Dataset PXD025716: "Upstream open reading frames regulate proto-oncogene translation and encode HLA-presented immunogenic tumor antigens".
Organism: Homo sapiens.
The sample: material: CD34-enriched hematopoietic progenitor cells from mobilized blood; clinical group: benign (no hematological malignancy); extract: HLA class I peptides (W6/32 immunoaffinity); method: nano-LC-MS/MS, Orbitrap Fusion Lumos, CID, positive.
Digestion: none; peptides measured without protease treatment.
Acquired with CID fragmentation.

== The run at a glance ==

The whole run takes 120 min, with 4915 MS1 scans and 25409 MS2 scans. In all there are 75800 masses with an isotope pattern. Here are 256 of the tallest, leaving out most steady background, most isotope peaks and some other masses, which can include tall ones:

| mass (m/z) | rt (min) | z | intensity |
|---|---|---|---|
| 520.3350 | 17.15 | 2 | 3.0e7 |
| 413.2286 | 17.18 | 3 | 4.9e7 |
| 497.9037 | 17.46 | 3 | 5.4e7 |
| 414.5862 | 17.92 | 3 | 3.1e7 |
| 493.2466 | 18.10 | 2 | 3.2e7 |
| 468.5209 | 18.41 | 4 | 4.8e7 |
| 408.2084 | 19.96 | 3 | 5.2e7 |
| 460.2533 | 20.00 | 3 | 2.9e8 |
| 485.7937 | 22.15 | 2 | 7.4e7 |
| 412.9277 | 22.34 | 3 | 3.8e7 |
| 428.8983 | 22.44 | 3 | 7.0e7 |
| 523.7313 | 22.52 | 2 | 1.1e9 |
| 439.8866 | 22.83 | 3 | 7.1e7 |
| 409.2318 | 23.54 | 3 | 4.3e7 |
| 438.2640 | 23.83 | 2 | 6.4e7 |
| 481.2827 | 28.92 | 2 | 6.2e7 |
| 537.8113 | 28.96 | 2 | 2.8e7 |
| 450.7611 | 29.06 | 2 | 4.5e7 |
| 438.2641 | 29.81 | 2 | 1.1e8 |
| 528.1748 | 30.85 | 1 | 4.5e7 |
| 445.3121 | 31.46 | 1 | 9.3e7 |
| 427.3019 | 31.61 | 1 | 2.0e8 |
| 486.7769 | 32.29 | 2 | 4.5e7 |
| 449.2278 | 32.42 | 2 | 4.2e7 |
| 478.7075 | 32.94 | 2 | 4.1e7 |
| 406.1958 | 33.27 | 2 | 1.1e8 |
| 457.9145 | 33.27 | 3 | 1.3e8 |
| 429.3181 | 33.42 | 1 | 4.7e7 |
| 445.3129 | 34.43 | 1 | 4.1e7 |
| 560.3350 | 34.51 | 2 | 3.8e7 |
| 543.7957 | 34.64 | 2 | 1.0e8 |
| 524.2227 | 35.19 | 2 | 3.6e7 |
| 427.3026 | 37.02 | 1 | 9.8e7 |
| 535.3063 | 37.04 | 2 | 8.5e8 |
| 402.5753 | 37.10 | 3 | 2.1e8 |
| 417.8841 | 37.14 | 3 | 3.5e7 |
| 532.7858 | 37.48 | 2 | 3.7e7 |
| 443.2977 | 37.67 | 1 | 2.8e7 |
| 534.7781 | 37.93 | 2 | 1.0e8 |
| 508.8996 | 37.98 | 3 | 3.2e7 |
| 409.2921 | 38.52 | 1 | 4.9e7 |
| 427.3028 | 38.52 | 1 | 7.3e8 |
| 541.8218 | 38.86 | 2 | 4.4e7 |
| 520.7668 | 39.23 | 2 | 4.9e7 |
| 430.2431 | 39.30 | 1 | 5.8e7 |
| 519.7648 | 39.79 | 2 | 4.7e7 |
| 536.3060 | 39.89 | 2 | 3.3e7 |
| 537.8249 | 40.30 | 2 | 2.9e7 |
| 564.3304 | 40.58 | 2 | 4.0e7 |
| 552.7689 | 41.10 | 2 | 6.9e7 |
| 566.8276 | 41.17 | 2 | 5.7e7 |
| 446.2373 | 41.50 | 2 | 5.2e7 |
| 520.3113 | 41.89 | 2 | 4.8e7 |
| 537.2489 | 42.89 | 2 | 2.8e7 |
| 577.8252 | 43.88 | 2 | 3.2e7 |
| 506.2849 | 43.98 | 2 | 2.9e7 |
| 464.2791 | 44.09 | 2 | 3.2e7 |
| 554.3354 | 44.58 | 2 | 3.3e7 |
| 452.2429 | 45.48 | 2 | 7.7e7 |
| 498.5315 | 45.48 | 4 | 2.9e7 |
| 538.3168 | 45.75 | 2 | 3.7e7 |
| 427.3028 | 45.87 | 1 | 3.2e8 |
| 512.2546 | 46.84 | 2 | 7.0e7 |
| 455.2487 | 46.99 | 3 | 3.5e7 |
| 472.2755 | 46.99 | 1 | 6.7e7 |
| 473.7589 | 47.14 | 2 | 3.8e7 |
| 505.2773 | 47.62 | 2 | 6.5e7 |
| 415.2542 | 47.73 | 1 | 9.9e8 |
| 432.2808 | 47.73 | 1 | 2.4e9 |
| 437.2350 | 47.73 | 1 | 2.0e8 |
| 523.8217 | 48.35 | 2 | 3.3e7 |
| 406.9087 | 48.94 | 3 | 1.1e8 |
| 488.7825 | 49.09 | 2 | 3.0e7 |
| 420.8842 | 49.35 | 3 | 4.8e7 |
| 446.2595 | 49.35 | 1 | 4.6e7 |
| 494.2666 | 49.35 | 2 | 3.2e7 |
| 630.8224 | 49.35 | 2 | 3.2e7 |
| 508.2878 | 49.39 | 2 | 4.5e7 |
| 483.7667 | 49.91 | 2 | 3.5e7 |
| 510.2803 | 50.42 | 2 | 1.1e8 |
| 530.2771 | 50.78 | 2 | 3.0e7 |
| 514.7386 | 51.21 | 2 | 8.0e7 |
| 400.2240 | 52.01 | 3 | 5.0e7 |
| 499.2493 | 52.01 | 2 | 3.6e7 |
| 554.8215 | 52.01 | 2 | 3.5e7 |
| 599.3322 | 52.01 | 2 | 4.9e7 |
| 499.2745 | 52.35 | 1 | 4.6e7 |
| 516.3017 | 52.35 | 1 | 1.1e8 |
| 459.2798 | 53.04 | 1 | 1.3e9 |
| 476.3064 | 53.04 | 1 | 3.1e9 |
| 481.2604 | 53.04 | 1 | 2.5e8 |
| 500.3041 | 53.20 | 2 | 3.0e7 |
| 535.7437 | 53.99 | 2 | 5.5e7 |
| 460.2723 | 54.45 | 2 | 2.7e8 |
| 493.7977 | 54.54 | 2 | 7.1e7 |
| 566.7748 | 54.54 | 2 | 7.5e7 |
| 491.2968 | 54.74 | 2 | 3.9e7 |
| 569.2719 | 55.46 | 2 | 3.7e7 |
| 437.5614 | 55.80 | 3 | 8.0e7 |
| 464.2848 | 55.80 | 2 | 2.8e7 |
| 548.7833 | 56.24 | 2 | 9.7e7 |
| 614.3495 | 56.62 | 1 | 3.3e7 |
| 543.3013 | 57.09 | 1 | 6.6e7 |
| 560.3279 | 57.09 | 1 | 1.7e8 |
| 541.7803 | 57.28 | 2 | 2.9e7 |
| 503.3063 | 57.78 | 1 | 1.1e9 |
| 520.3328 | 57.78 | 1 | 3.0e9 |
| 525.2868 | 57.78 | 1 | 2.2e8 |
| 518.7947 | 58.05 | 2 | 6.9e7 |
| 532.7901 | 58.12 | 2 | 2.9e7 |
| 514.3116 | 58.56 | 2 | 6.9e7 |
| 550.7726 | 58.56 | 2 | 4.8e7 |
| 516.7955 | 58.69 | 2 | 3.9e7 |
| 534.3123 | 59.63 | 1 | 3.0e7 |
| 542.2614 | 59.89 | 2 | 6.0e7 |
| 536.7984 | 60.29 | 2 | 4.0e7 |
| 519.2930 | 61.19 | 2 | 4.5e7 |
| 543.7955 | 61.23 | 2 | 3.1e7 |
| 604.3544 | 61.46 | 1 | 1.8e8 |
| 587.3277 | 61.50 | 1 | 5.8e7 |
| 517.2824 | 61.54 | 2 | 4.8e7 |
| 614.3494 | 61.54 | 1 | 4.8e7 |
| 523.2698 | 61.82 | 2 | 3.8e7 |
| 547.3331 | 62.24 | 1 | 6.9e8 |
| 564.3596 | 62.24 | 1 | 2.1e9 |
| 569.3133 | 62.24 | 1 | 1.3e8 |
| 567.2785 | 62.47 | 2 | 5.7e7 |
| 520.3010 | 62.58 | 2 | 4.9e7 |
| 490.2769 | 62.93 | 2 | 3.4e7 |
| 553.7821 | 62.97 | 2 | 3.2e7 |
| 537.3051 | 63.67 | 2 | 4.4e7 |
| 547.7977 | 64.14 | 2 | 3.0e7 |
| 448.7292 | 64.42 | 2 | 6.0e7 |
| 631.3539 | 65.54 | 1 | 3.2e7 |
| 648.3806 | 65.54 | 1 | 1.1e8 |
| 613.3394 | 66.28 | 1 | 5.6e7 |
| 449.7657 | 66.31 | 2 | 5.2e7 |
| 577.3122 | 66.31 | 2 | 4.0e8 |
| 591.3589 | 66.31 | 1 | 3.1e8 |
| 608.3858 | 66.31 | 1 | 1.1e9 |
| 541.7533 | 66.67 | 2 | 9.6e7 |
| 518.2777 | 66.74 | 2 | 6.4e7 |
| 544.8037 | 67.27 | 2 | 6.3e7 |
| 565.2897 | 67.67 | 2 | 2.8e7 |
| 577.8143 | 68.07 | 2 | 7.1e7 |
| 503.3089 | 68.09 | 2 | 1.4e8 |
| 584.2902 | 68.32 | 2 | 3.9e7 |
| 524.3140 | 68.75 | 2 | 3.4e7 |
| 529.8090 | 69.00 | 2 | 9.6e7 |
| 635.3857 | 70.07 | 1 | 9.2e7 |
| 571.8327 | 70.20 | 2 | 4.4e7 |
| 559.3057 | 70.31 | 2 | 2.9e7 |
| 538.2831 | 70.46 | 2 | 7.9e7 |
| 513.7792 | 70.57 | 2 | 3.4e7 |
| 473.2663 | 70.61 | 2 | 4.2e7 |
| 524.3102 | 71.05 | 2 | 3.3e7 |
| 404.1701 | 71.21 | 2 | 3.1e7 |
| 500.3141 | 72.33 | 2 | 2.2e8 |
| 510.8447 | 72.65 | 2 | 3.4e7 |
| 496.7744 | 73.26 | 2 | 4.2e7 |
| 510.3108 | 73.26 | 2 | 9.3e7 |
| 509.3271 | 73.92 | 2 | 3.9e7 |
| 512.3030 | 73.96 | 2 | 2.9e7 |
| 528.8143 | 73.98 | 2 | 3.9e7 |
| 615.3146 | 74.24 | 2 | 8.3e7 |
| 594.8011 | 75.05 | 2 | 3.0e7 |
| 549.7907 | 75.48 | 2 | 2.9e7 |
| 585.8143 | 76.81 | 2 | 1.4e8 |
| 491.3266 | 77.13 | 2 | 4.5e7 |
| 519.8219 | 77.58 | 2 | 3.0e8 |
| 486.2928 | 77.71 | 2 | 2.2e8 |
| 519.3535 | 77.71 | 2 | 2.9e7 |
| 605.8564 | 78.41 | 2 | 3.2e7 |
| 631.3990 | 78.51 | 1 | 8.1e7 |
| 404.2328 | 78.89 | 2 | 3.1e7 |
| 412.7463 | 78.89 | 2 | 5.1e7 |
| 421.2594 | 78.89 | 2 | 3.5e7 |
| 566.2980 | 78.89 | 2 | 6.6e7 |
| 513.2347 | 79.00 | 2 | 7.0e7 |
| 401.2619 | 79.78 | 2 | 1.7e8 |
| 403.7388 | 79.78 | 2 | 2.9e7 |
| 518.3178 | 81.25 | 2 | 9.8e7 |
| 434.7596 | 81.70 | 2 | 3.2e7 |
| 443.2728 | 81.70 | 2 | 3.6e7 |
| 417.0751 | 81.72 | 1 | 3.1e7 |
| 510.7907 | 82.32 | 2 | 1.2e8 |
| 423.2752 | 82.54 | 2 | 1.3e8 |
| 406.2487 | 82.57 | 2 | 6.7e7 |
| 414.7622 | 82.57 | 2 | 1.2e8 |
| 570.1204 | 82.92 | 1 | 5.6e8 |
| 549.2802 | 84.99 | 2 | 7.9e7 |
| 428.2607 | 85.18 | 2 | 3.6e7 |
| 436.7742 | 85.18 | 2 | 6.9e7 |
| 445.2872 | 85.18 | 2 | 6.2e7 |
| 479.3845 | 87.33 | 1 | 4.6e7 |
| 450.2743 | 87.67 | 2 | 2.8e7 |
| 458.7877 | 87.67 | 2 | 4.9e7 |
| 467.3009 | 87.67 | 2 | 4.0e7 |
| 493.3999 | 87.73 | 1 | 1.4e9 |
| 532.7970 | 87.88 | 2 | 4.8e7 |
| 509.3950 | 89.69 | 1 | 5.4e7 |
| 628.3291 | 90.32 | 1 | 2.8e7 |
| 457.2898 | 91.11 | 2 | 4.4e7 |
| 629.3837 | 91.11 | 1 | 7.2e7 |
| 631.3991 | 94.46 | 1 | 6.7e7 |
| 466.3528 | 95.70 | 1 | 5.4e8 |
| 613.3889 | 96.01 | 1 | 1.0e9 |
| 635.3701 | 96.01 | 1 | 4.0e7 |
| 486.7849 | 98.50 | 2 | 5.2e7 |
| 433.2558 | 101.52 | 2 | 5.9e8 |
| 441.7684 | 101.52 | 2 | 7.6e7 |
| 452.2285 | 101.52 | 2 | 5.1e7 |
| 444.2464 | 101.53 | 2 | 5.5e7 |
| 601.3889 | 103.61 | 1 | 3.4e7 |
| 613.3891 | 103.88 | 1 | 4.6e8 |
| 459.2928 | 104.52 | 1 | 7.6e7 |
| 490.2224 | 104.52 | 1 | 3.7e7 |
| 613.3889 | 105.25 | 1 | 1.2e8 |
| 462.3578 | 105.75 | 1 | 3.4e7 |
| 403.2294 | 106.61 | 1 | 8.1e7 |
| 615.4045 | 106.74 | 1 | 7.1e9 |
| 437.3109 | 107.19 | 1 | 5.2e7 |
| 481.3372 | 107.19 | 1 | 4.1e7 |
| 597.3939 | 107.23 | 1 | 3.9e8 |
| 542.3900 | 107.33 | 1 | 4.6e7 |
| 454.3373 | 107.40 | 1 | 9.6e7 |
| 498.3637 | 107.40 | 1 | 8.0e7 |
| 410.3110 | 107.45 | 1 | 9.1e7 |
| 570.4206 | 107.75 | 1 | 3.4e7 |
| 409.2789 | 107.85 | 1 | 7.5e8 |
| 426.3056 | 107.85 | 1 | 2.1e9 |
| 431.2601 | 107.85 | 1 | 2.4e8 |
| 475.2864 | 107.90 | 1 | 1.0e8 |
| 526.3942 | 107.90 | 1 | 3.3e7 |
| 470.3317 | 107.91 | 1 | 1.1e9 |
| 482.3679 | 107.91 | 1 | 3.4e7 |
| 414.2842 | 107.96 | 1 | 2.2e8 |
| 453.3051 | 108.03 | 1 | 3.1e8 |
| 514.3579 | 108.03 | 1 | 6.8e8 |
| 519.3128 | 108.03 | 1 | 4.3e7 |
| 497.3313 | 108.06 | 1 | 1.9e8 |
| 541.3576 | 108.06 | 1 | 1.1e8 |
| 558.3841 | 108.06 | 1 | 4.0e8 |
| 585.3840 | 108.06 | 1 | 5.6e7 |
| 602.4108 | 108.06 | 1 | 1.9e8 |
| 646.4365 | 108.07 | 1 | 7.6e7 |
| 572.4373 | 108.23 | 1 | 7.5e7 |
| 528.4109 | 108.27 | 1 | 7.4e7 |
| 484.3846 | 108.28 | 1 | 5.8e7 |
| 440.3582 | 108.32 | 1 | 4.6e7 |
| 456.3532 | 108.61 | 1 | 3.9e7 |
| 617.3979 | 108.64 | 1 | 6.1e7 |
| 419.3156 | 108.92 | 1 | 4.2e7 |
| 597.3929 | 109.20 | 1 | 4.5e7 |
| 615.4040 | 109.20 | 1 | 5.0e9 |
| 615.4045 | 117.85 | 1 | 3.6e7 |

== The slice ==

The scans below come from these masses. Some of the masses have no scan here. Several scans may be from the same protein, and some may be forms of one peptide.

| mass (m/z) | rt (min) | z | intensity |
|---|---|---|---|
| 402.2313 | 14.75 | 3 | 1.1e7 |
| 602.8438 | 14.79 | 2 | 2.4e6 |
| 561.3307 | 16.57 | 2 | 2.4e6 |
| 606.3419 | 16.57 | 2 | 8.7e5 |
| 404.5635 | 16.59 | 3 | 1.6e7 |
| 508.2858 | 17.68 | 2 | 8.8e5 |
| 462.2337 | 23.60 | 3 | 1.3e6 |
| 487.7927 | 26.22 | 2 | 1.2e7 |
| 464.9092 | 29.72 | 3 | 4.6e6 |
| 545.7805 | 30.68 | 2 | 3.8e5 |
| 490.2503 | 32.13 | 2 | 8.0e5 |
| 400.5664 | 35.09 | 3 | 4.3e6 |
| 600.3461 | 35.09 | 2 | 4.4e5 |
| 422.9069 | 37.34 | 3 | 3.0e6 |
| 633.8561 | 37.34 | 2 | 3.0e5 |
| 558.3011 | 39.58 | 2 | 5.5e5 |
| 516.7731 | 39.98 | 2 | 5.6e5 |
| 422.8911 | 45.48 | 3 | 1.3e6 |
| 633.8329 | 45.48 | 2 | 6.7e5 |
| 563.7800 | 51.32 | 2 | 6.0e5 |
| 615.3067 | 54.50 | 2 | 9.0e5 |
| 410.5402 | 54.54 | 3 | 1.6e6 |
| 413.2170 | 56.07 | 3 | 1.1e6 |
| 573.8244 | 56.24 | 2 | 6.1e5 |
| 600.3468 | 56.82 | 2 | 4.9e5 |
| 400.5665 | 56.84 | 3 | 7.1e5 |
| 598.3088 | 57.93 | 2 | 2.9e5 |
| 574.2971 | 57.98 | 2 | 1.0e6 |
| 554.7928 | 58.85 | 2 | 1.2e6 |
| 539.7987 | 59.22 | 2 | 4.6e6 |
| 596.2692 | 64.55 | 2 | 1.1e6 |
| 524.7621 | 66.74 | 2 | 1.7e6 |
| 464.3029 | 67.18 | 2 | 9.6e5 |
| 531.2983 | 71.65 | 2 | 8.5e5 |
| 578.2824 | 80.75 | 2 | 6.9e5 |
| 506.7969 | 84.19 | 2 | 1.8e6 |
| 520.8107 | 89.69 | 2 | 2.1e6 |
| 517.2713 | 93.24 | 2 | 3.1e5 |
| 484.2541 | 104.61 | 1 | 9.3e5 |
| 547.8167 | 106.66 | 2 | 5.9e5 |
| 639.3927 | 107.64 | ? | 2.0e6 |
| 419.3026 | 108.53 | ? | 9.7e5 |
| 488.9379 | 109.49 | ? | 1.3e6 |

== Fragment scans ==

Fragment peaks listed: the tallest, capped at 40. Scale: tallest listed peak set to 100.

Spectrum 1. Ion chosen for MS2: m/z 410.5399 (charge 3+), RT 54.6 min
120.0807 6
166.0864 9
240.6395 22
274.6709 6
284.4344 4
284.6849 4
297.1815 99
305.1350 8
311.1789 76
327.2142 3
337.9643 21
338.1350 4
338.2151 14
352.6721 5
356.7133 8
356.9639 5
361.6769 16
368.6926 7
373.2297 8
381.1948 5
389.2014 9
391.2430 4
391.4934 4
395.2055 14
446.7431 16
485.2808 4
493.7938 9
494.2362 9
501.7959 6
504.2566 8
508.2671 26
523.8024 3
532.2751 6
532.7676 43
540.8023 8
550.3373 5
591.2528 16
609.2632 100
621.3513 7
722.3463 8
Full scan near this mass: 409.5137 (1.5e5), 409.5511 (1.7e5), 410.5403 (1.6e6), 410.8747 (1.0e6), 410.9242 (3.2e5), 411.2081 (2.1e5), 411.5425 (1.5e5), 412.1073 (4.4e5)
Peak assignments: 609.2632 y5+; 311.1789 b5++; 532.7676 b9++; 508.2671 b4+; 361.6769 y6++; 446.7431 b7++; 591.2528 y5-H2O+; 166.0864 y1+; 494.2362 y4+; 504.2566 b8++; 305.1350 y5++; 722.3463 y6+; 621.3513 b5+; 368.6926 b6++; 120.0807 imm. F; 352.6721 y6-H2O++; 338.1350 y3+
Proposed sequence: GRFFLDRDGF (0.75); GRFFIDRDGF (0.25)
These differ only by I and L, which have the same mass.

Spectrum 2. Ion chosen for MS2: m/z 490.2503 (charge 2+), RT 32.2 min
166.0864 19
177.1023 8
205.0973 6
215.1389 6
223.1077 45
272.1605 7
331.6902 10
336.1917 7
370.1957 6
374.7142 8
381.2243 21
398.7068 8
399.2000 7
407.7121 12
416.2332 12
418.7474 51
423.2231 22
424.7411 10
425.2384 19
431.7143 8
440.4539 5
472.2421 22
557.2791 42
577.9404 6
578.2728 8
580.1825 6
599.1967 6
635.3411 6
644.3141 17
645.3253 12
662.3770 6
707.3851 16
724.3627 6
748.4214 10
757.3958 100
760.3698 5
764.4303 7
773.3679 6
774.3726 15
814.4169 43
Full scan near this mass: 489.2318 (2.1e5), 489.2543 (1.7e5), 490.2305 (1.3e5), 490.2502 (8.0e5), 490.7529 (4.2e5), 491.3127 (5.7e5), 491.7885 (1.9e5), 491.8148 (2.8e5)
Peak assignments: 757.3958 b7+; 223.1077 y2+; 814.4169 b8+; 557.2791 b5+; 423.2231 y4+; 166.0864 y1+; 644.3141 b6+; 407.7121 b8++; 398.7068 b8-H2O++; 336.1917 y3+; 399.2000 b8-NH3++; 370.1957 b7-H2O++; 205.0973 y2-H2O+
Proposed sequence: SRNAQSLGF (0.99)

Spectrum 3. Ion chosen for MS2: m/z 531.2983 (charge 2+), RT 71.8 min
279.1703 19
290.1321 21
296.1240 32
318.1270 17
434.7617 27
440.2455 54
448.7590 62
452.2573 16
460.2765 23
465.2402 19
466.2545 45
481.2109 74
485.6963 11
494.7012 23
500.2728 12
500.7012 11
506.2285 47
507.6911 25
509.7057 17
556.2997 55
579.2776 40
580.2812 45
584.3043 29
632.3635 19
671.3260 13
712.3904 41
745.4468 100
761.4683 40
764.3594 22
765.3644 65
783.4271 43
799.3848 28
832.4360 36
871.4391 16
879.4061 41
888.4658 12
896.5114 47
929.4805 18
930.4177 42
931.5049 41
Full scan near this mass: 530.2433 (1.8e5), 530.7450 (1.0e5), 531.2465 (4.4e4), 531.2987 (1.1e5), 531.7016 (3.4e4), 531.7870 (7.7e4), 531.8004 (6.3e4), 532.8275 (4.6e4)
Peak assignments: 448.7590 b8++; 440.2455 b8-NH3++; 896.5114 b8+; 783.4271 b7+; 712.3904 b6+; 761.4683 y7+; 279.1703 y2+
Proposed sequence: NWGRVVALF (0.99)

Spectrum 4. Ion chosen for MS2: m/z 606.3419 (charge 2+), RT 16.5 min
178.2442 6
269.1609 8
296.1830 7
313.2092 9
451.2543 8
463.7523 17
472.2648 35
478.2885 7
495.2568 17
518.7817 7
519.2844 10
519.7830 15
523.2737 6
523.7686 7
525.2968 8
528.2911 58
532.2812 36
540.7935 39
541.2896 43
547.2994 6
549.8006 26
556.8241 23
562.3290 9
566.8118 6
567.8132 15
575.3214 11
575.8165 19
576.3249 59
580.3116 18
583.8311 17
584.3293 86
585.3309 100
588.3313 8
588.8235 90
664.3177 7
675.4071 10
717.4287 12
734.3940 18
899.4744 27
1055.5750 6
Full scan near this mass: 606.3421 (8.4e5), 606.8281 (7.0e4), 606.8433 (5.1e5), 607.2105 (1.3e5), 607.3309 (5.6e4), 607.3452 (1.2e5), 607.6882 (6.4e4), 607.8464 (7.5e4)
Peak assignments: 528.2911 y8++; 540.7935 b8++; 532.2812 b8-NH3++; 472.2648 b7++; 899.4744 y7+; 734.3940 y6-H2O+; 495.2568 y4+; 463.7523 b7-NH3++; 519.7830 y8-NH3++; 717.4287 b5+; 519.2844 y8-H2O++; 313.2092 b2+; 269.1609 y2+; 296.1830 b2-NH3+; 1055.5750 y8+
Proposed sequence: RRFTRPEHL (0.99)

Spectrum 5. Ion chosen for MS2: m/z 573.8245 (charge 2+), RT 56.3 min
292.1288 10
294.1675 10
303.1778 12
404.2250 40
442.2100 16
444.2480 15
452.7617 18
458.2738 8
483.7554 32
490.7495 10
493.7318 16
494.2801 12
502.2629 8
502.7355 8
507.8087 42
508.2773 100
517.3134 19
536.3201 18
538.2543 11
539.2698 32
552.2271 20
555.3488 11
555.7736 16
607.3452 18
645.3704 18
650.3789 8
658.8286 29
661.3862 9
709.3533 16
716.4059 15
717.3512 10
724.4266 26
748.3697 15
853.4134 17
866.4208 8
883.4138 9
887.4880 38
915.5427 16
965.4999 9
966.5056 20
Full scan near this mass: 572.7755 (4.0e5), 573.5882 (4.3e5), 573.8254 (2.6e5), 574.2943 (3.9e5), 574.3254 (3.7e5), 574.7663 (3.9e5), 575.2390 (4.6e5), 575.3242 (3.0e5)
Peak assignments: 508.2773 b8++; 887.4880 b7+; 724.4266 b6+; 444.2480 b7++; 294.1675 b2+
Proposed sequence: HRLGLFYQL (0.98)

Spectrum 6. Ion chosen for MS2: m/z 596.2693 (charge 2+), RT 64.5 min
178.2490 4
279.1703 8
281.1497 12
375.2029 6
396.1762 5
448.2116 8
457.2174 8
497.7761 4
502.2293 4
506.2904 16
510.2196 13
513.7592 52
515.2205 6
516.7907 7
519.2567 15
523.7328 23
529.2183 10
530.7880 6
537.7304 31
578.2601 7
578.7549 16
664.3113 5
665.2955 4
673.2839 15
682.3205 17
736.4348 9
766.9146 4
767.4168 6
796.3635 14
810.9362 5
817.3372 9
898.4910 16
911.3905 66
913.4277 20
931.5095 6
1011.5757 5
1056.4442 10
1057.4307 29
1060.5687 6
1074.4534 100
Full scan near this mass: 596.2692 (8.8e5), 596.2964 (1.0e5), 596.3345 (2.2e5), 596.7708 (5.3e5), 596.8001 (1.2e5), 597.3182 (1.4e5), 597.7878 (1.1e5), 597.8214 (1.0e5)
Peak assignments: 1074.4534 b9+; 911.3905 b8+; 1057.4307 b9-NH3+; 682.3205 b6+; 673.2839 y5+; 519.2567 b5+; 796.3635 b7+; 510.2196 y4+; 281.1497 y2+; 1056.4442 b9-H2O+; 817.3372 y7+; 375.2029 b3+; 664.3113 b6-H2O+; 396.1762 y3+; 665.2955 b6-NH3+; 502.2293 b5-NH3+
Proposed sequence: FLNGSYNDYV (0.99)

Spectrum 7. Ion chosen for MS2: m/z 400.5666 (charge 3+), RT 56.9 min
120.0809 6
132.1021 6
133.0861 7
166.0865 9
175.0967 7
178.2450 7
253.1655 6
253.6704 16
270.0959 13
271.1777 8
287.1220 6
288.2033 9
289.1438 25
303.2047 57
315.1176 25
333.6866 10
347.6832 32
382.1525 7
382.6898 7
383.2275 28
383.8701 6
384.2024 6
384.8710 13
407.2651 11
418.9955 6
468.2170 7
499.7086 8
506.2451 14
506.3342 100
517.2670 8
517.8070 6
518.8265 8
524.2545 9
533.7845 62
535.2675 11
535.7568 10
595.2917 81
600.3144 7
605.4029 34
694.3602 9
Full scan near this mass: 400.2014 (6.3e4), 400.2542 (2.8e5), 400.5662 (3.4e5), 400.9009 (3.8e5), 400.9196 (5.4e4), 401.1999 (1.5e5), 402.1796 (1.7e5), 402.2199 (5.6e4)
Peak assignments: 506.3342 y4+; 595.2917 b5+; 303.2047 y5++; 605.4029 y5+; 347.6832 b6++; 289.1438 b5-H2O++; 253.6704 y4++; 506.2451 b4-H2O+; 407.2651 y3+; 694.3602 b6+; 524.2545 b4+; 166.0865 y1+; 517.8070 b9++; 120.0809 imm. F
Proposed sequence: KYMTAVVKLF (0.99)

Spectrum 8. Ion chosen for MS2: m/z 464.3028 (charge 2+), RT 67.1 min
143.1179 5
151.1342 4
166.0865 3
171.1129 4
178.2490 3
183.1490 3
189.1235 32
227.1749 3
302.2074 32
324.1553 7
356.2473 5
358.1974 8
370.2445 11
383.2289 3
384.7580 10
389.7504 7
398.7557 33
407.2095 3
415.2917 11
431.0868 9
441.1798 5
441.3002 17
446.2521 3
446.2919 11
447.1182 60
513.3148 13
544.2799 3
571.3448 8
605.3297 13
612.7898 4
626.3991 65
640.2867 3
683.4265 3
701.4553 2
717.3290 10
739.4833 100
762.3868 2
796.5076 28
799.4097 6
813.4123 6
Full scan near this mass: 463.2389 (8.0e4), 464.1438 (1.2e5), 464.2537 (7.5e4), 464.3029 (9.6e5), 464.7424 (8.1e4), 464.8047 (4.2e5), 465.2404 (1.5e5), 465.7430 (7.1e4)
Peak assignments: 739.4833 b7+; 626.3991 b6+; 398.7557 b8++; 189.1235 y2+; 302.2074 y3+; 796.5076 b8+; 513.3148 b5+; 370.2445 b7++; 415.2917 y4+; 389.7504 b8-H2O++; 171.1129 y2-H2O+; 227.1749 internal II
Proposed sequence: RATLAIIGL (0.70); GRLSVILGL (0.20)
The evidence is split between these peptides.

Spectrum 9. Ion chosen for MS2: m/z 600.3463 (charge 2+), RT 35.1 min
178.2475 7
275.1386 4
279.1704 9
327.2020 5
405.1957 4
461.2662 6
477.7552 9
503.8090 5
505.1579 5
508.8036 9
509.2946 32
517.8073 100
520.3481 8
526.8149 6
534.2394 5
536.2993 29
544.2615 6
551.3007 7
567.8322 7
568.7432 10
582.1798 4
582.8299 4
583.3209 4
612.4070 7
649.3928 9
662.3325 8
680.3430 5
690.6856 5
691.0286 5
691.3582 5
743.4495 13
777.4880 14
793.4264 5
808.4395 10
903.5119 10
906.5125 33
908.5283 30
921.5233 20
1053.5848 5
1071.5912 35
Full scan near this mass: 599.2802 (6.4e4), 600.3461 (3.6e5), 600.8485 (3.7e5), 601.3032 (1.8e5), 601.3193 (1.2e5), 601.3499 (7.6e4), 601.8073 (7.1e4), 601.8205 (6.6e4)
Peak assignments: 517.8073 b9++; 1071.5912 y9+; 509.2946 b9-NH3++; 908.5283 y8+; 536.2993 y9++; 921.5233 b8+; 777.4880 y7+; 903.5119 b8-H2O+; 508.8036 b9-H2O++; 279.1704 y2+; 461.2662 b8++; 793.4264 b7+; 1053.5848 y9-H2O+; 405.1957 b3-H2O+; 275.1386 b2-NH3+
Proposed sequence: KYMTAVVKLF (0.99)

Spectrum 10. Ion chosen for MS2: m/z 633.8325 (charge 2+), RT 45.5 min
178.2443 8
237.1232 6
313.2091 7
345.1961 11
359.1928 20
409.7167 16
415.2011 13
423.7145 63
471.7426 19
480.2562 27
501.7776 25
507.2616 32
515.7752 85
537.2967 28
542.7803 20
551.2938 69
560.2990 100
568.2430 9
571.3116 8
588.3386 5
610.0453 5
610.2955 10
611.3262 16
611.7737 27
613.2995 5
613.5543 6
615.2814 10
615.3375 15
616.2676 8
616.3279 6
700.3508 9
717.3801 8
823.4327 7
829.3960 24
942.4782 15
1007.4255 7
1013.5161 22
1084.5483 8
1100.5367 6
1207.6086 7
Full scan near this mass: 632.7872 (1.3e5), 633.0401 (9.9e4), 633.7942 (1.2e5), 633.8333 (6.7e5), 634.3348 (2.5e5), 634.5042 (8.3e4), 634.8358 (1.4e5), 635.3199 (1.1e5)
Peak assignments: 515.7752 b8++; 551.2938 b9++; 423.7145 b6++; 507.2616 b8-NH3++; 480.2562 b7++; 829.3960 b6-NH3+; 1013.5161 b8-NH3+; 359.1928 b5++; 542.7803 b9-NH3++; 471.7426 b7-NH3++; 942.4782 b7-NH3+; 415.2011 b6-NH3++; 700.3508 b5-NH3+; 571.3116 b4-NH3+; 717.3801 b5+; 1084.5483 b9-NH3+; 313.2091 b2+; 237.1232 y2+; 588.3386 b4+
Proposed sequence: RRFQEELAAF (0.99)

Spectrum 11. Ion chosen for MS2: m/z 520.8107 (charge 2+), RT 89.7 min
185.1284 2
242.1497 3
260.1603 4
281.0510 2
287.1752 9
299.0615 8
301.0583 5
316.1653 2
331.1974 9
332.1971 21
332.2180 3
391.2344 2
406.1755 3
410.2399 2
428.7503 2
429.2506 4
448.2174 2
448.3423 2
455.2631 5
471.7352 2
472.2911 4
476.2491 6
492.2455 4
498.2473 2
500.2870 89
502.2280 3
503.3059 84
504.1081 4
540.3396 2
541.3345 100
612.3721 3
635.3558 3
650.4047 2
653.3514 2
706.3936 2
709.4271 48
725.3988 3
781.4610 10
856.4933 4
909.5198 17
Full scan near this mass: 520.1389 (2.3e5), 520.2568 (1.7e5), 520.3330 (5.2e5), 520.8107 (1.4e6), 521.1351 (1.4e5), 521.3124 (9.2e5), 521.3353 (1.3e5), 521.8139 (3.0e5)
Peak assignments: 541.3345 y5+; 500.2870 b5+; 709.4271 y7+; 332.1971 b3+; 909.5198 b9+; 781.4610 b8+; 331.1974 y3+; 429.2506 b4+; 260.1603 y2+; 856.4933 y8+; 472.2911 a5+; 612.3721 y6+; 242.1497 y2-H2O+; 185.1284 b2+; 316.1653 internal FPA; 410.2399 internal PLAQ
Proposed sequence: ALFPAPLAQI (0.99)

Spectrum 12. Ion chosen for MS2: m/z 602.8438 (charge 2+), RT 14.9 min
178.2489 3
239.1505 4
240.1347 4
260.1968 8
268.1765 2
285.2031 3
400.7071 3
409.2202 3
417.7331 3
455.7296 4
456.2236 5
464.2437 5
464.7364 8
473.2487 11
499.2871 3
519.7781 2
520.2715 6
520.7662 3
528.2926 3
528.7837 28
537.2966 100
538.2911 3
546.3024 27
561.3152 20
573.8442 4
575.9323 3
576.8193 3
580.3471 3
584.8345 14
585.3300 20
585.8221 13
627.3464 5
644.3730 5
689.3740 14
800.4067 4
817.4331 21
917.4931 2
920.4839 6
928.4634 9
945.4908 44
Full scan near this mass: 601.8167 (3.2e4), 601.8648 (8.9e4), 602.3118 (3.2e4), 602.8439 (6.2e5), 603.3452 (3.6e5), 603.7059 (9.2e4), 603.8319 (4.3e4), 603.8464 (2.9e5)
Peak assignments: 537.2966 b8++; 945.4908 b7+; 528.7837 b8-NH3++; 817.4331 b6+; 561.3152 b4+; 689.3740 b5+; 473.2487 b7++; 928.4634 b7-NH3+; 464.7364 b7-NH3++; 260.1968 y2+; 920.4839 y7+; 464.2437 b7-H2O++; 627.3464 y5-NH3+; 644.3730 y5+; 800.4067 b6-NH3+; 285.2031 b2+; 409.2202 b6++; 400.7071 b6-NH3++; 528.2926 b8-H2O++; 499.2871 y4-NH3+; 268.1765 b2-NH3+; 917.4931 a7+
Proposed sequence: KRFEQQQKL (0.99)

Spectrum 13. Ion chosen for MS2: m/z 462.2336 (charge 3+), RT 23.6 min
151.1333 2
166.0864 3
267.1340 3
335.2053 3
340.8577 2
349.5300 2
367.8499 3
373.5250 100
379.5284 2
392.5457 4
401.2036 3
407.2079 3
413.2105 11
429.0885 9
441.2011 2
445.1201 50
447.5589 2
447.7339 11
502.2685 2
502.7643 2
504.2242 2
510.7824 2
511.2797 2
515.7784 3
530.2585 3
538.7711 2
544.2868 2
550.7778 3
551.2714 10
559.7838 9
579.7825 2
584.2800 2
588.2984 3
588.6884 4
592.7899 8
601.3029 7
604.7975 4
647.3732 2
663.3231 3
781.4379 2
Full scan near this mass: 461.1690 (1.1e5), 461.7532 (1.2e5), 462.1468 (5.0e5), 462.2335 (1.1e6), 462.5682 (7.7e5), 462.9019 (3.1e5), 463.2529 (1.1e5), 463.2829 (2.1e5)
Peak assignments: 551.2714 b8-NH3++; 559.7838 b8++; 601.3029 b9-H2O++; 166.0864 y1+; 550.7778 b8-H2O++; 267.1340 y2+; 502.2685 b7++
Proposed sequence: RRHRFSYDTF (0.90)

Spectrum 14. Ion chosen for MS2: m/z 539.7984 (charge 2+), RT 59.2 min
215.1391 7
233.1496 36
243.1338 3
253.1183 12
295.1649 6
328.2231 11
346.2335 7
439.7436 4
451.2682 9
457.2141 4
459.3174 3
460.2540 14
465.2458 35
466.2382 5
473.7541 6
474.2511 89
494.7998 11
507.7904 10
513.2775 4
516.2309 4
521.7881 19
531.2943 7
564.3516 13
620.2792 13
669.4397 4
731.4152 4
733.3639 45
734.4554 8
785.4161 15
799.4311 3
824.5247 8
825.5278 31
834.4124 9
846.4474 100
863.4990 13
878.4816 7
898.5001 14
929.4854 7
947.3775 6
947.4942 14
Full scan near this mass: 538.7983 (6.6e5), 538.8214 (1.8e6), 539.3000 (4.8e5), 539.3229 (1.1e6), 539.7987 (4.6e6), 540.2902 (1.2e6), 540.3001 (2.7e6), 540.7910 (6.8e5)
Peak assignments: 846.4474 b7+; 474.2511 b8++; 733.3639 b6+; 233.1496 y2+; 465.2458 b8-H2O++; 947.4942 b8+; 620.2792 b5+; 328.2231 y3-H2O+; 346.2335 y3+; 215.1391 y2-H2O+; 929.4854 b8-H2O+; 457.2141 b4+; 459.3174 y4+
Proposed sequence: ARNDYLLTL (0.99)

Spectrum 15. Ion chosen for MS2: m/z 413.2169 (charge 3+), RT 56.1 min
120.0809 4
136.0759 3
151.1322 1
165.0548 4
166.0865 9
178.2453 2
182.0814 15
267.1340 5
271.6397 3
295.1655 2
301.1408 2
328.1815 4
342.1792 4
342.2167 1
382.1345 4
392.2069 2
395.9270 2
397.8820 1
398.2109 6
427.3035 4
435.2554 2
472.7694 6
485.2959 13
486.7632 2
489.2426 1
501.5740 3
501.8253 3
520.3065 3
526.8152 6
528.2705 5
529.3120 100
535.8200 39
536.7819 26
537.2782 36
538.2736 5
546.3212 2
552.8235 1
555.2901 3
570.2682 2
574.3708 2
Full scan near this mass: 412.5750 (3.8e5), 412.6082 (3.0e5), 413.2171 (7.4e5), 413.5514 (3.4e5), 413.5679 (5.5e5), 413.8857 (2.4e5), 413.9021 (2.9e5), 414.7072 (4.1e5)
Peak assignments: 537.2782 y4-H2O+; 536.7819 b8++; 166.0865 y1+; 528.2705 b8-NH3++; 120.0809 imm. F; 342.1792 b5++; 136.0759 imm. Y; 555.2901 y4+; 570.2682 b4+; 489.2426 y7-NH3++
Proposed sequence: SRYYLKFNF (0.90)

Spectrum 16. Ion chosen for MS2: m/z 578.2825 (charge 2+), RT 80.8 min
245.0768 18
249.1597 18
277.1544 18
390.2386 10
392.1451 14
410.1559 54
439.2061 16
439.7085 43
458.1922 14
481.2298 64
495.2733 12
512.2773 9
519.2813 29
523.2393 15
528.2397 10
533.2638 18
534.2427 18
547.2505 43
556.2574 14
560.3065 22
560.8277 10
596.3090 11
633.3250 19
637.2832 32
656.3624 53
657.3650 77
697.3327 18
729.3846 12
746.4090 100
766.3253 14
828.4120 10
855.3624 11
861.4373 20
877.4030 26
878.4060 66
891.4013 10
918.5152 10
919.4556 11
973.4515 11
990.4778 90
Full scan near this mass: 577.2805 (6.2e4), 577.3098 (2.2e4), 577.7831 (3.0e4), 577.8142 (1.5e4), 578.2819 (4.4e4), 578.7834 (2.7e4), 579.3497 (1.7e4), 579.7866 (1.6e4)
Peak assignments: 746.4090 b6+; 990.4778 b8+; 410.1559 y3+; 637.2832 y5+; 519.2813 b4+; 861.4373 b7+; 633.3250 b5+; 249.1597 a2+; 245.0768 internal DE; 277.1544 b2+; 523.2393 y4+; 392.1451 y3-H2O+; 766.3253 y6+; 729.3846 b6-NH3+; 973.4515 b8-NH3+; 390.2386 b3+
Proposed sequence: LYLENIDEF (0.99)

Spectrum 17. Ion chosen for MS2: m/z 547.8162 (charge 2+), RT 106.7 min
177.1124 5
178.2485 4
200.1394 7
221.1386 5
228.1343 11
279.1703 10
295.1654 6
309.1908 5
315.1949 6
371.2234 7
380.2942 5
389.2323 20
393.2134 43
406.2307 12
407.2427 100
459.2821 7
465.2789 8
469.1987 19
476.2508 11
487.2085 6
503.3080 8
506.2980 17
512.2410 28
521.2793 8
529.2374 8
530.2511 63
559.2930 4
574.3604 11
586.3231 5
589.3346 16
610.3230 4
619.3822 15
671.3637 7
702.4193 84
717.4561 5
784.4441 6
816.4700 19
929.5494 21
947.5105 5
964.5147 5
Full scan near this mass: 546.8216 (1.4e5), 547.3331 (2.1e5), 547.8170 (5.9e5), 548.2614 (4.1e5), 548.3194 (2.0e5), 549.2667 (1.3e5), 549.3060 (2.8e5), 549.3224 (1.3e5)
Peak assignments: 702.4193 b6+; 393.2134 y3+; 929.5494 b8+; 816.4700 b7+; 506.2980 y4+; 589.3346 b5+; 619.3822 y5+; 476.2508 b4+; 279.1703 y2+
Proposed sequence: AYLQLLNLF (0.80); LFTGGLIGGLF (0.15)
The evidence is split between these peptides.

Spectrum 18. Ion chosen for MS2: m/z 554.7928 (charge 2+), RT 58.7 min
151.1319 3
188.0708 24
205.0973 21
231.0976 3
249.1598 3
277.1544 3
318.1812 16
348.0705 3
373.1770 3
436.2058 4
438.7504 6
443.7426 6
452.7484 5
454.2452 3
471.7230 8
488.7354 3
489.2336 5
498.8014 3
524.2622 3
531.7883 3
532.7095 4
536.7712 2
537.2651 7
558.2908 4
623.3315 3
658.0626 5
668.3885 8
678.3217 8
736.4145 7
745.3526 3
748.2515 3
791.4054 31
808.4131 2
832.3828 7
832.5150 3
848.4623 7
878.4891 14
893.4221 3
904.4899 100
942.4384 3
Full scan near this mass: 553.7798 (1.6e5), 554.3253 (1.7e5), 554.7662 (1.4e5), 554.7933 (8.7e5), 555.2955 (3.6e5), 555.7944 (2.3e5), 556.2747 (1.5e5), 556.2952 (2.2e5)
Peak assignments: 904.4899 b8+; 205.0973 y1+; 736.4145 y5+; 443.7426 b8-H2O++; 452.7484 b8++; 623.3315 y4+; 524.2622 y3+
Proposed sequence: SEGVLVRYW (0.90); TEYRGALLW (0.05)
The evidence is split between these peptides.

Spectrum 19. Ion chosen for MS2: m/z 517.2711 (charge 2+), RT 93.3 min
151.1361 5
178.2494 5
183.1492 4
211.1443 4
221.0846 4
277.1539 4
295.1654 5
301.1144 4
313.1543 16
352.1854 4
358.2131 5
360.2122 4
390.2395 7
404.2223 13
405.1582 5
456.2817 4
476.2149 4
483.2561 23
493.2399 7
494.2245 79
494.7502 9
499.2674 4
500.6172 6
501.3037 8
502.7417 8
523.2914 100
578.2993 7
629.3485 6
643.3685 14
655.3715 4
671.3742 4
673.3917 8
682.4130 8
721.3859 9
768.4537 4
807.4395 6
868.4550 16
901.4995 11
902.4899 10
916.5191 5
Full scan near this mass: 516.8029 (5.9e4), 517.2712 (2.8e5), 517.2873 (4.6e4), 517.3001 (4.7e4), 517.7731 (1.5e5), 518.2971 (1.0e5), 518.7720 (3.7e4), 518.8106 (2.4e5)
Peak assignments: 523.2914 y4+; 494.2245 b5-NH3+; 313.1543 y2+; 868.4550 b8+; 721.3859 b7+; 493.2399 b5-H2O+; 358.2131 internal PIF; 183.1492 internal PI-CO; 301.1144 b3+; 211.1443 internal PI
Proposed sequence: GENPIPIFF (0.99)

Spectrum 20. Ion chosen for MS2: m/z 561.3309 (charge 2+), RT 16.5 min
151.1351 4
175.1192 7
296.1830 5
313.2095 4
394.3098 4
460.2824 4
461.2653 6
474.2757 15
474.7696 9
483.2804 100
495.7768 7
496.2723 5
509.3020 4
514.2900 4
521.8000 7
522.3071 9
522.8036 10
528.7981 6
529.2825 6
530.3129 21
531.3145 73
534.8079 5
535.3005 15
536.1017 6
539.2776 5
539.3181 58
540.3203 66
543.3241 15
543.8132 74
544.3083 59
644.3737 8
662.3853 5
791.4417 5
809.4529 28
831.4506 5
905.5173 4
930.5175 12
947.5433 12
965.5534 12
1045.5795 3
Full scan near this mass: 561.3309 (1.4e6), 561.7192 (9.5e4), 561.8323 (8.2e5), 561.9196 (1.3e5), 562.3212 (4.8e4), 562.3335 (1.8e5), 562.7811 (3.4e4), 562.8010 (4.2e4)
Peak assignments: 483.2804 y8++; 809.4529 y7+; 474.2757 b8++; 930.5175 b8-NH3+; 947.5433 b8+; 965.5534 y8+; 474.7696 y8-NH3++; 175.1192 y1+; 296.1830 b2-NH3+; 831.4506 b7-NH3+; 791.4417 y7-H2O+; 313.2095 b2+; 460.2824 b3+
Proposed sequence: RRFTTSVVR (0.98)

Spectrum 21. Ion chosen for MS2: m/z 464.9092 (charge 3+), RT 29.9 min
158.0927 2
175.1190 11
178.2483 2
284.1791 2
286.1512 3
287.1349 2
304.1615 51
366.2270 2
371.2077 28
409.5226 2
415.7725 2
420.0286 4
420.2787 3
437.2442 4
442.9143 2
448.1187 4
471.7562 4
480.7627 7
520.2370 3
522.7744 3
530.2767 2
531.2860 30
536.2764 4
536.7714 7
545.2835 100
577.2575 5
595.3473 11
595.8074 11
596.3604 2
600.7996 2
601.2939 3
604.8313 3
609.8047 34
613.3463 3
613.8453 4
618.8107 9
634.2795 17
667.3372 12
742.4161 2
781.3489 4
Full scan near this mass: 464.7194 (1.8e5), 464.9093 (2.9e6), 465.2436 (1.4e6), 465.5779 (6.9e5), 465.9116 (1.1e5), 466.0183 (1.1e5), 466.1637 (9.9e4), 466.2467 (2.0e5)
Peak assignments: 304.1615 y2+; 634.2795 y5+; 595.3473 b6-NH3+; 175.1190 y1+; 781.3489 y6+; 286.1512 y2-H2O+; 742.4161 b7-NH3+; 287.1349 y2-NH3+; 158.0927 y1-NH3+
Proposed sequence: ALLLNSFSNEER (0.90)

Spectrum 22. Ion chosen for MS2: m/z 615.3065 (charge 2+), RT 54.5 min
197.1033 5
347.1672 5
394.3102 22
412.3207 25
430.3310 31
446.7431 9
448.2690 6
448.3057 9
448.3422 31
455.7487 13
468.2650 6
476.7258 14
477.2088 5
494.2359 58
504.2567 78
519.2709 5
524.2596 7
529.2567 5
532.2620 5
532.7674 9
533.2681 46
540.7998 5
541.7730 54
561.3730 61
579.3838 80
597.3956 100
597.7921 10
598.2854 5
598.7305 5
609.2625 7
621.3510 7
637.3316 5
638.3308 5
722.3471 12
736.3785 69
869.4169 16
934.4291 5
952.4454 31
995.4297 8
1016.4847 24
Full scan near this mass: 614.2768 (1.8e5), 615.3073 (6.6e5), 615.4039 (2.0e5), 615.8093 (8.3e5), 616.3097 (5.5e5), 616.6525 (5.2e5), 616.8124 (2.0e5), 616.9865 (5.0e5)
Peak assignments: 504.2567 b8++; 736.3785 b6+; 494.2359 y4+; 1016.4847 y8+; 869.4169 y7+; 722.3471 y6+; 446.7431 b7++; 532.7674 b9++; 524.2596 b9-NH3++; 609.2625 y5+; 621.3510 b5+; 477.2088 y4-NH3+; 197.1033 b2-NH3+
Proposed sequence: GRFFLDRDGF (0.75); GRFFIDRDGF (0.25)
These differ only by I and L, which have the same mass.

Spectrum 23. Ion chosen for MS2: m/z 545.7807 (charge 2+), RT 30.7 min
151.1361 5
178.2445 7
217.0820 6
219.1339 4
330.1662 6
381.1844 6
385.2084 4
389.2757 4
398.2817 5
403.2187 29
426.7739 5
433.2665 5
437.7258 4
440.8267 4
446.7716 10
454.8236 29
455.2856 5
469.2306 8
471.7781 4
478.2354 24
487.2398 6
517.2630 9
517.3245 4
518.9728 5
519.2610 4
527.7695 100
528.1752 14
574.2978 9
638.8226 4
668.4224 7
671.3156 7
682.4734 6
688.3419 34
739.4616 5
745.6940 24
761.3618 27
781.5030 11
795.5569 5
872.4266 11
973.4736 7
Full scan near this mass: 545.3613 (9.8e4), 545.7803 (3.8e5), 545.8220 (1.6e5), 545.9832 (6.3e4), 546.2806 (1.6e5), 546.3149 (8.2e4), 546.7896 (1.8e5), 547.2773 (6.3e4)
Peak assignments: 688.3419 b6+; 403.2187 y4+; 478.2354 b9-H2O++; 872.4266 b8+; 574.2978 b5+; 517.2630 y5+; 973.4736 b9+; 671.3156 b6-NH3+; 487.2398 b9++; 219.1339 y2+; 385.2084 y4-H2O+
Proposed sequence: KWSTANPSTV (0.90)

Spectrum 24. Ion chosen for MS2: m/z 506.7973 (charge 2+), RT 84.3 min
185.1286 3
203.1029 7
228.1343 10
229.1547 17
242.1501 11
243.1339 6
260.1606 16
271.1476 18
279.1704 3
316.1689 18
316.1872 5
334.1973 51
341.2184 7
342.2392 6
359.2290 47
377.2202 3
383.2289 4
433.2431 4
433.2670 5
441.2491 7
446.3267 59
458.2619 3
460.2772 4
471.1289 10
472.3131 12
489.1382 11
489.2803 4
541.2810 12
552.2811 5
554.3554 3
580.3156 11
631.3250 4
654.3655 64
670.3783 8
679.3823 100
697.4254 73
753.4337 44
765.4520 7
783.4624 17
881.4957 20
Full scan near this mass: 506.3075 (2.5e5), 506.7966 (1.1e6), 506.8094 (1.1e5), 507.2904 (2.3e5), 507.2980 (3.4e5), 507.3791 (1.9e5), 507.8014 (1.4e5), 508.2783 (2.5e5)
Peak assignments: 697.4254 y6+; 654.3655 b6+; 359.2290 y3+; 753.4337 b7+; 881.4957 b8+; 316.1689 b3+; 260.1606 y2+; 541.2810 b5+; 472.3131 y4+; 242.1501 y2-H2O+; 228.1343 internal VQ; 341.2184 y3-H2O+; 243.1339 y2-NH3+; 185.1286 b2+
Proposed sequence: ALMPQLVQL (0.99)

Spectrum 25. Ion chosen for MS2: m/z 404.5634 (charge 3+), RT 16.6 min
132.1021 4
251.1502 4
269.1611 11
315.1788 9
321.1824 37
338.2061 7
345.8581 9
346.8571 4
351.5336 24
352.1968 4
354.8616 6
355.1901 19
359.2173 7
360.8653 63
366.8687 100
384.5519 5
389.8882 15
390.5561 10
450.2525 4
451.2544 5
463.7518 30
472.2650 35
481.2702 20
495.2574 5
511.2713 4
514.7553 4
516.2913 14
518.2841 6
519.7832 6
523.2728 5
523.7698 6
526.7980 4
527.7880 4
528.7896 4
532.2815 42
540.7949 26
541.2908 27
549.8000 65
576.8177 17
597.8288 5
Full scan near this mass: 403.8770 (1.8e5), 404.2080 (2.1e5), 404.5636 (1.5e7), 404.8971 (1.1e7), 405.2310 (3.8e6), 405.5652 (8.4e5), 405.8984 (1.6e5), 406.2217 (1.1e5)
Same neutral mass as scan 4, at another charge and at about the same time. Recurring here: that scan's b7++, b8++, y2+ and y4+.
Peak assignments: 532.2815 b8-NH3++; 472.2650 b7++; 463.7518 b7-NH3++; 540.7949 b8++; 269.1611 y2+; 359.2173 b5++; 519.7832 y8-NH3++; 495.2574 y4+; 251.1502 y2-H2O+; 132.1021 y1+
Proposed sequence: RRFTRPEHL (0.90)

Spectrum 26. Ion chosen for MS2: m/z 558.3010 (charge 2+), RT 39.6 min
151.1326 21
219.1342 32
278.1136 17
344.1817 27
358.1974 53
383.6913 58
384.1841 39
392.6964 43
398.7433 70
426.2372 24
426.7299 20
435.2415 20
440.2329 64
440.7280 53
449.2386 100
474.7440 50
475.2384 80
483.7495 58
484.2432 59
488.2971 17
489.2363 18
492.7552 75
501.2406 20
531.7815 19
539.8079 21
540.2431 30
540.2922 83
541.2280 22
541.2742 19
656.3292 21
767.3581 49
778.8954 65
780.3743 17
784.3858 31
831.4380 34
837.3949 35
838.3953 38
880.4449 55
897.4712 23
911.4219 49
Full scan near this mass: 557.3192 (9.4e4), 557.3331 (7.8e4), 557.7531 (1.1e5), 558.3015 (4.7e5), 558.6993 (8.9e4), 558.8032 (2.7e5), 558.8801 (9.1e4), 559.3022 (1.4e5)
Peak assignments: 449.2386 b7++; 492.7552 b8++; 440.2329 b7-H2O++; 484.2432 b8-NH3++; 383.6913 b6-H2O++; 483.7495 b8-H2O++; 880.4449 b7-NH3+; 440.7280 b7-NH3++; 767.3581 b6-NH3+; 392.6964 b6++; 384.1841 b6-NH3++; 831.4380 y7+; 219.1342 y2+; 784.3858 b6+; 897.4712 b7+; 656.3292 b5+
Proposed sequence: QRHSFQISL (0.99)

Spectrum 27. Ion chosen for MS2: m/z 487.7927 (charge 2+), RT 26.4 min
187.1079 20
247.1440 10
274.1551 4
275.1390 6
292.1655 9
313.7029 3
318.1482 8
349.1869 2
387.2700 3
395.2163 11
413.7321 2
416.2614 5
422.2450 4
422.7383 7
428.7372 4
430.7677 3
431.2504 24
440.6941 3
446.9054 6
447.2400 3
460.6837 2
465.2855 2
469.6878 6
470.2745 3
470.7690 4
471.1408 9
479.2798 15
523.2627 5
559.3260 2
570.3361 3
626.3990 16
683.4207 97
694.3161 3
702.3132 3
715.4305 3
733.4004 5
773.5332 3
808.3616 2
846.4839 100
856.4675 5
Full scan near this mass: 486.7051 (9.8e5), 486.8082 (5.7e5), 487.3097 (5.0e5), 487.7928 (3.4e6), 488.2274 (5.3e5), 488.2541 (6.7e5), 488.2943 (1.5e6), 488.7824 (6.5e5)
Peak assignments: 846.4839 y7+; 683.4207 y6+; 626.3990 y5+; 479.2798 precursor-NH3++; 292.1655 b2+; 275.1390 b2-NH3+; 416.2614 y3+; 422.2450 b7++; 274.1551 b2-H2O+; 313.7029 y5++; 715.4305 b6+; 413.7321 b7-NH3++; 349.1869 b3+; 559.3260 b5+
Proposed sequence: KYGPIRQI (0.99)

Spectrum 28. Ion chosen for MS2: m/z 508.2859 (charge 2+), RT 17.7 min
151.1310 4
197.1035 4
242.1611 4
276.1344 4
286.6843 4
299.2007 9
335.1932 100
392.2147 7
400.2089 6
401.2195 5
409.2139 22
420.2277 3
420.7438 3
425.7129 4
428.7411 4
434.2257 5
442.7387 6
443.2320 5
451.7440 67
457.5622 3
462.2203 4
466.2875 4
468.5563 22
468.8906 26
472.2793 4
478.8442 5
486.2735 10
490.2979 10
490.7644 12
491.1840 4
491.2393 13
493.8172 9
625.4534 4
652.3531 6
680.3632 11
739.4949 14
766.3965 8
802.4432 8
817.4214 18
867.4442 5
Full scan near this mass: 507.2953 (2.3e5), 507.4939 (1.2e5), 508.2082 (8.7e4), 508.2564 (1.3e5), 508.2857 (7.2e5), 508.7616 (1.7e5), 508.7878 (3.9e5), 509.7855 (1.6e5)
Peak assignments: 335.1932 b6++; 802.4432 y7+; 766.3965 b7-NH3+; 392.2147 b7++; 442.7387 b8++; 652.3531 b6-NH3+; 867.4442 b8-NH3+; 434.2257 b8-NH3++; 462.2203 y4+; 242.1611 b4++; 197.1035 b2-NH3+; 466.2875 b4-NH3+
Proposed sequence: GRLRADNTL (0.99)

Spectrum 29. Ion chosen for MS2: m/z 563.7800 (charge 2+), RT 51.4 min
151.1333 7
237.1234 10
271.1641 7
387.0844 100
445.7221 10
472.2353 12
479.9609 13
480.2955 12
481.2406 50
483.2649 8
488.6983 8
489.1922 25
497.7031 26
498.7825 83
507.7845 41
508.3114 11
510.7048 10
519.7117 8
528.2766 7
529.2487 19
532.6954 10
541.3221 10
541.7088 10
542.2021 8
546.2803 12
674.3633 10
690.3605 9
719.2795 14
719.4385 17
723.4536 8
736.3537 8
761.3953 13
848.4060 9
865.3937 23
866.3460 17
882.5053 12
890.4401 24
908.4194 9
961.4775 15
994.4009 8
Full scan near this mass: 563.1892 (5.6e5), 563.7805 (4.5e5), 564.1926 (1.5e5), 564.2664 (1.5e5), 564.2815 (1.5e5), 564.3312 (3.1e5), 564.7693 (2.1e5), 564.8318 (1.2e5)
Peak assignments: 481.2406 b8++; 890.4401 b7+; 961.4775 b8+; 761.3953 b6+; 472.2353 b8-H2O++; 237.1234 y2+; 445.7221 b7++; 690.3605 b5+
Proposed sequence: QRYELAEAF (0.99)

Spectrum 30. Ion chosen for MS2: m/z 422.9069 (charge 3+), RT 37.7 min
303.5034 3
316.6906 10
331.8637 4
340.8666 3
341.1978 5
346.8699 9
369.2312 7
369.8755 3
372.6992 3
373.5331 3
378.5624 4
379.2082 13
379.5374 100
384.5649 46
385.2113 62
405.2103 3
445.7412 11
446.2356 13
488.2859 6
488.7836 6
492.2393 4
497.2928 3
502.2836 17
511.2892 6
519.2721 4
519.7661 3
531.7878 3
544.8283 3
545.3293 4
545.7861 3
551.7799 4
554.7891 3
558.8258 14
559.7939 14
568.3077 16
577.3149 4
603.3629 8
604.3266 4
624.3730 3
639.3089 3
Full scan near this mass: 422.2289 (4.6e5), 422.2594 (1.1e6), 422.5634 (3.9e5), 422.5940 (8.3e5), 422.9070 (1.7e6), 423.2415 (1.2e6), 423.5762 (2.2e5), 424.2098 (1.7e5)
Peak assignments: 502.2836 b7-H2O++; 568.3077 b8++; 559.7939 b8-NH3++; 446.2356 b6-NH3++; 445.7412 b6-H2O++; 316.6906 b4++; 511.2892 b7++; 488.2859 y4-H2O+; 372.6992 b5-NH3++
Proposed sequence: RRYREFLNL (0.90)

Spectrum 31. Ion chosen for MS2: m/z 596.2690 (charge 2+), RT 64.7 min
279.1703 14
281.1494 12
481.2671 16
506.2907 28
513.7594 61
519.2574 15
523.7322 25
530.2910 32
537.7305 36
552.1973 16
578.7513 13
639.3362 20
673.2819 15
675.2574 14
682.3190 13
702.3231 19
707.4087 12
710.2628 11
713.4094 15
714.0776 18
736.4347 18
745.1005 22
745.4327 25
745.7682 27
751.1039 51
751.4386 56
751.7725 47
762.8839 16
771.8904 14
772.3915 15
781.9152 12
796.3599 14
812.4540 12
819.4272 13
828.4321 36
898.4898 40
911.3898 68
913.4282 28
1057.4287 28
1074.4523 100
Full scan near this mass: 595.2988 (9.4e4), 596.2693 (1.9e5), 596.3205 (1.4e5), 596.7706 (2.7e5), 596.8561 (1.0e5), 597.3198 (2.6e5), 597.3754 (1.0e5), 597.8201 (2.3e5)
Same precursor as scan 6 and at about the same time. Shared peaks include scan 6's b5+, b6+, b7+, b8+, b9+, y2+ and y5+.
Peak assignments: 1074.4523 b9+; 911.3898 b8+; 1057.4287 b9-NH3+; 519.2574 b5+; 673.2819 y5+; 796.3599 b7+; 682.3190 b6+; 281.1494 y2+
Proposed sequence: FLNGSYNDYV (0.99)

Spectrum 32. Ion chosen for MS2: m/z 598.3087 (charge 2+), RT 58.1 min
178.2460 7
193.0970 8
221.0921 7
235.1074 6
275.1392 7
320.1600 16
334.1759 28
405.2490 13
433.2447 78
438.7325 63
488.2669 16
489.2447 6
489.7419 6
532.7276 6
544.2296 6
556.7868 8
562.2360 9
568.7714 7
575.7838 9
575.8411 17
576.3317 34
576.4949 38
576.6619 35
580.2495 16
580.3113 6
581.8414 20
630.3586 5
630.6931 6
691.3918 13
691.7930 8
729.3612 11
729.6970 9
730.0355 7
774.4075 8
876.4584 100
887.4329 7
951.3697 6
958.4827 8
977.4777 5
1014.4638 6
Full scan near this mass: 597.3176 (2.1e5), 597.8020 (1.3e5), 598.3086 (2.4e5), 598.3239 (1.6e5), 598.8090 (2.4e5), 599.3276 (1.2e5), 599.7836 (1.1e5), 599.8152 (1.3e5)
Peak assignments: 876.4584 y7+; 438.7325 y7++; 488.2669 y8++; 320.1600 b3+; 193.0970 a2+; 221.0921 b2+
Proposed sequence: GYVPTENLRF (0.60); anything else (0.40)

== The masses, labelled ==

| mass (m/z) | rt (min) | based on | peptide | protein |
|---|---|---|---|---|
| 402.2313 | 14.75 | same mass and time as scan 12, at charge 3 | KRFEQQQKL | SYNRG |
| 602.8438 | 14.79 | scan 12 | KRFEQQQKL | SYNRG |
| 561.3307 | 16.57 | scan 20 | RRFTTSVVR | COX7C |
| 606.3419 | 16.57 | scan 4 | RRFTRPEHL | USP22 (or a close relative) |
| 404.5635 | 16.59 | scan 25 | RRFTRPEHL | USP22 (or a close relative) |
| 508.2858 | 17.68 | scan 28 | GRLRADNTL | FES |
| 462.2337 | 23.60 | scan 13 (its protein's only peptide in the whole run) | RRHRFSYDTF | RNF114 (rests on one peptide) |
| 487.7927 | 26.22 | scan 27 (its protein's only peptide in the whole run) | KYGPIRQI | SF3B6 (rests on one peptide) |
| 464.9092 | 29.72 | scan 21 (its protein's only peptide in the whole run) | ALLLNSFSNEER | SCN11A (rests on one peptide) |
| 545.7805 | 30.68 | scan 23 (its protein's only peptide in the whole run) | KWSTANPSTV | CLASP2 (rests on one peptide) |
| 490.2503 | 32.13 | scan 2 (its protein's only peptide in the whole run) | SRNAQSLGF | DIAPH2 (rests on one peptide) |
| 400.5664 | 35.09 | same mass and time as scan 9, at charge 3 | KYMTAVVKLF | CYBA |
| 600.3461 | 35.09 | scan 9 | KYMTAVVKLF | CYBA |
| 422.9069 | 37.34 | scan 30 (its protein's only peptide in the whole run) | RRYREFLNL | SNX19 (rests on one peptide) |
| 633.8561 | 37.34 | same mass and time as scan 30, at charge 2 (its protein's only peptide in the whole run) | RRYREFLNL | SNX19 (rests on one peptide) |
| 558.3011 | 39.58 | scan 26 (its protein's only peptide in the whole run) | QRHSFQISL | GPR183 (rests on one peptide) |
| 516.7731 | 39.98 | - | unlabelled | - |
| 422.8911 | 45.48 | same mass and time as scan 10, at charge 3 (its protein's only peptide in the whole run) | RRFQEELAAF | P2RX1 (rests on one peptide) |
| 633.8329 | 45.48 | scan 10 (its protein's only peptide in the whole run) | RRFQEELAAF | P2RX1 (rests on one peptide) |
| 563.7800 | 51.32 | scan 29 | QRYELAEAF | UBR1 |
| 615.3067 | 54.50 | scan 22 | GRFFLDRDGF (I or L uncertain) | KCTD12 (or a close relative) |
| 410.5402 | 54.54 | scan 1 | GRFFLDRDGF (I or L uncertain) | KCTD12 (or a close relative) |
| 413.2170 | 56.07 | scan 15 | SRYYLKFNF | KCTD12 |
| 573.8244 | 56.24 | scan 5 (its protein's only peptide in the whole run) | HRLGLFYQL | ILVBL (rests on one peptide) |
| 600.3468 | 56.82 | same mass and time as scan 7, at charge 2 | KYMTAVVKLF | CYBA |
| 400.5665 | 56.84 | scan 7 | KYMTAVVKLF | CYBA |
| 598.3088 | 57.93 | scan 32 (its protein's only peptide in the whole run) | GYVPTENLRF (uncertain) | ABCE1, if the peptide is right (rests on one peptide) |
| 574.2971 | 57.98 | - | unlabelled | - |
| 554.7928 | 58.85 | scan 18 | SEGVLVRYW | HECTD4 |
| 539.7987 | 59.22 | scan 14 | ARNDYLLTL | FCHSD2 |
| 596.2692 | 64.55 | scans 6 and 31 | FLNGSYNDYV | YTHDC1 |
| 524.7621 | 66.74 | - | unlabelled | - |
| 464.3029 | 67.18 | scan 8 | RATLAIIGL (uncertain) | - |
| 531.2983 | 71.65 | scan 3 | NWGRVVALF | BAX |
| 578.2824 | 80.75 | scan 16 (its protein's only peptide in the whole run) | LYLENIDEF | POLD3 (rests on one peptide) |
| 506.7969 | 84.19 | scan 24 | ALMPQLVQL | HECTD4 |
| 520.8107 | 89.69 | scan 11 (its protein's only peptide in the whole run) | ALFPAPLAQI | RNF214 (rests on one peptide) |
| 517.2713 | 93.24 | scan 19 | GENPIPIFF | UBR1 |
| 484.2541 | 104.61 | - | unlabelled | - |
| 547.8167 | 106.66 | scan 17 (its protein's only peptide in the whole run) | AYLQLLNLF (uncertain) | COPS7B, if the peptide is right (rests on one peptide) |
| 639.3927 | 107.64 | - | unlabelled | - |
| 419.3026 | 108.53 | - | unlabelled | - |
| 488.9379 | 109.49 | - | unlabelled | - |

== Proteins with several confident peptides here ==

- Scans 1, 15 and 22: 2 peptides of BTB/POZ domain-containing protein KCTD12 (KCTD12, Q96CX2). These scans cover residues 78-87 and 268-276 of its 325 residues. 1 of the peptides could also come from a close relative.
- Scans 18 and 24: 2 peptides of Probable E3 ubiquitin-protein ligase HECTD4 (HECTD4, Q9Y4D8). These scans cover residues 563-571 and 2393-2401 of its 3996 residues.
- Scans 19 and 29: 2 peptides of E3 ubiquitin-protein ligase UBR1 (UBR1, Q8IWV7). These scans cover residues 713-721 and 1253-1261 of its 1749 residues.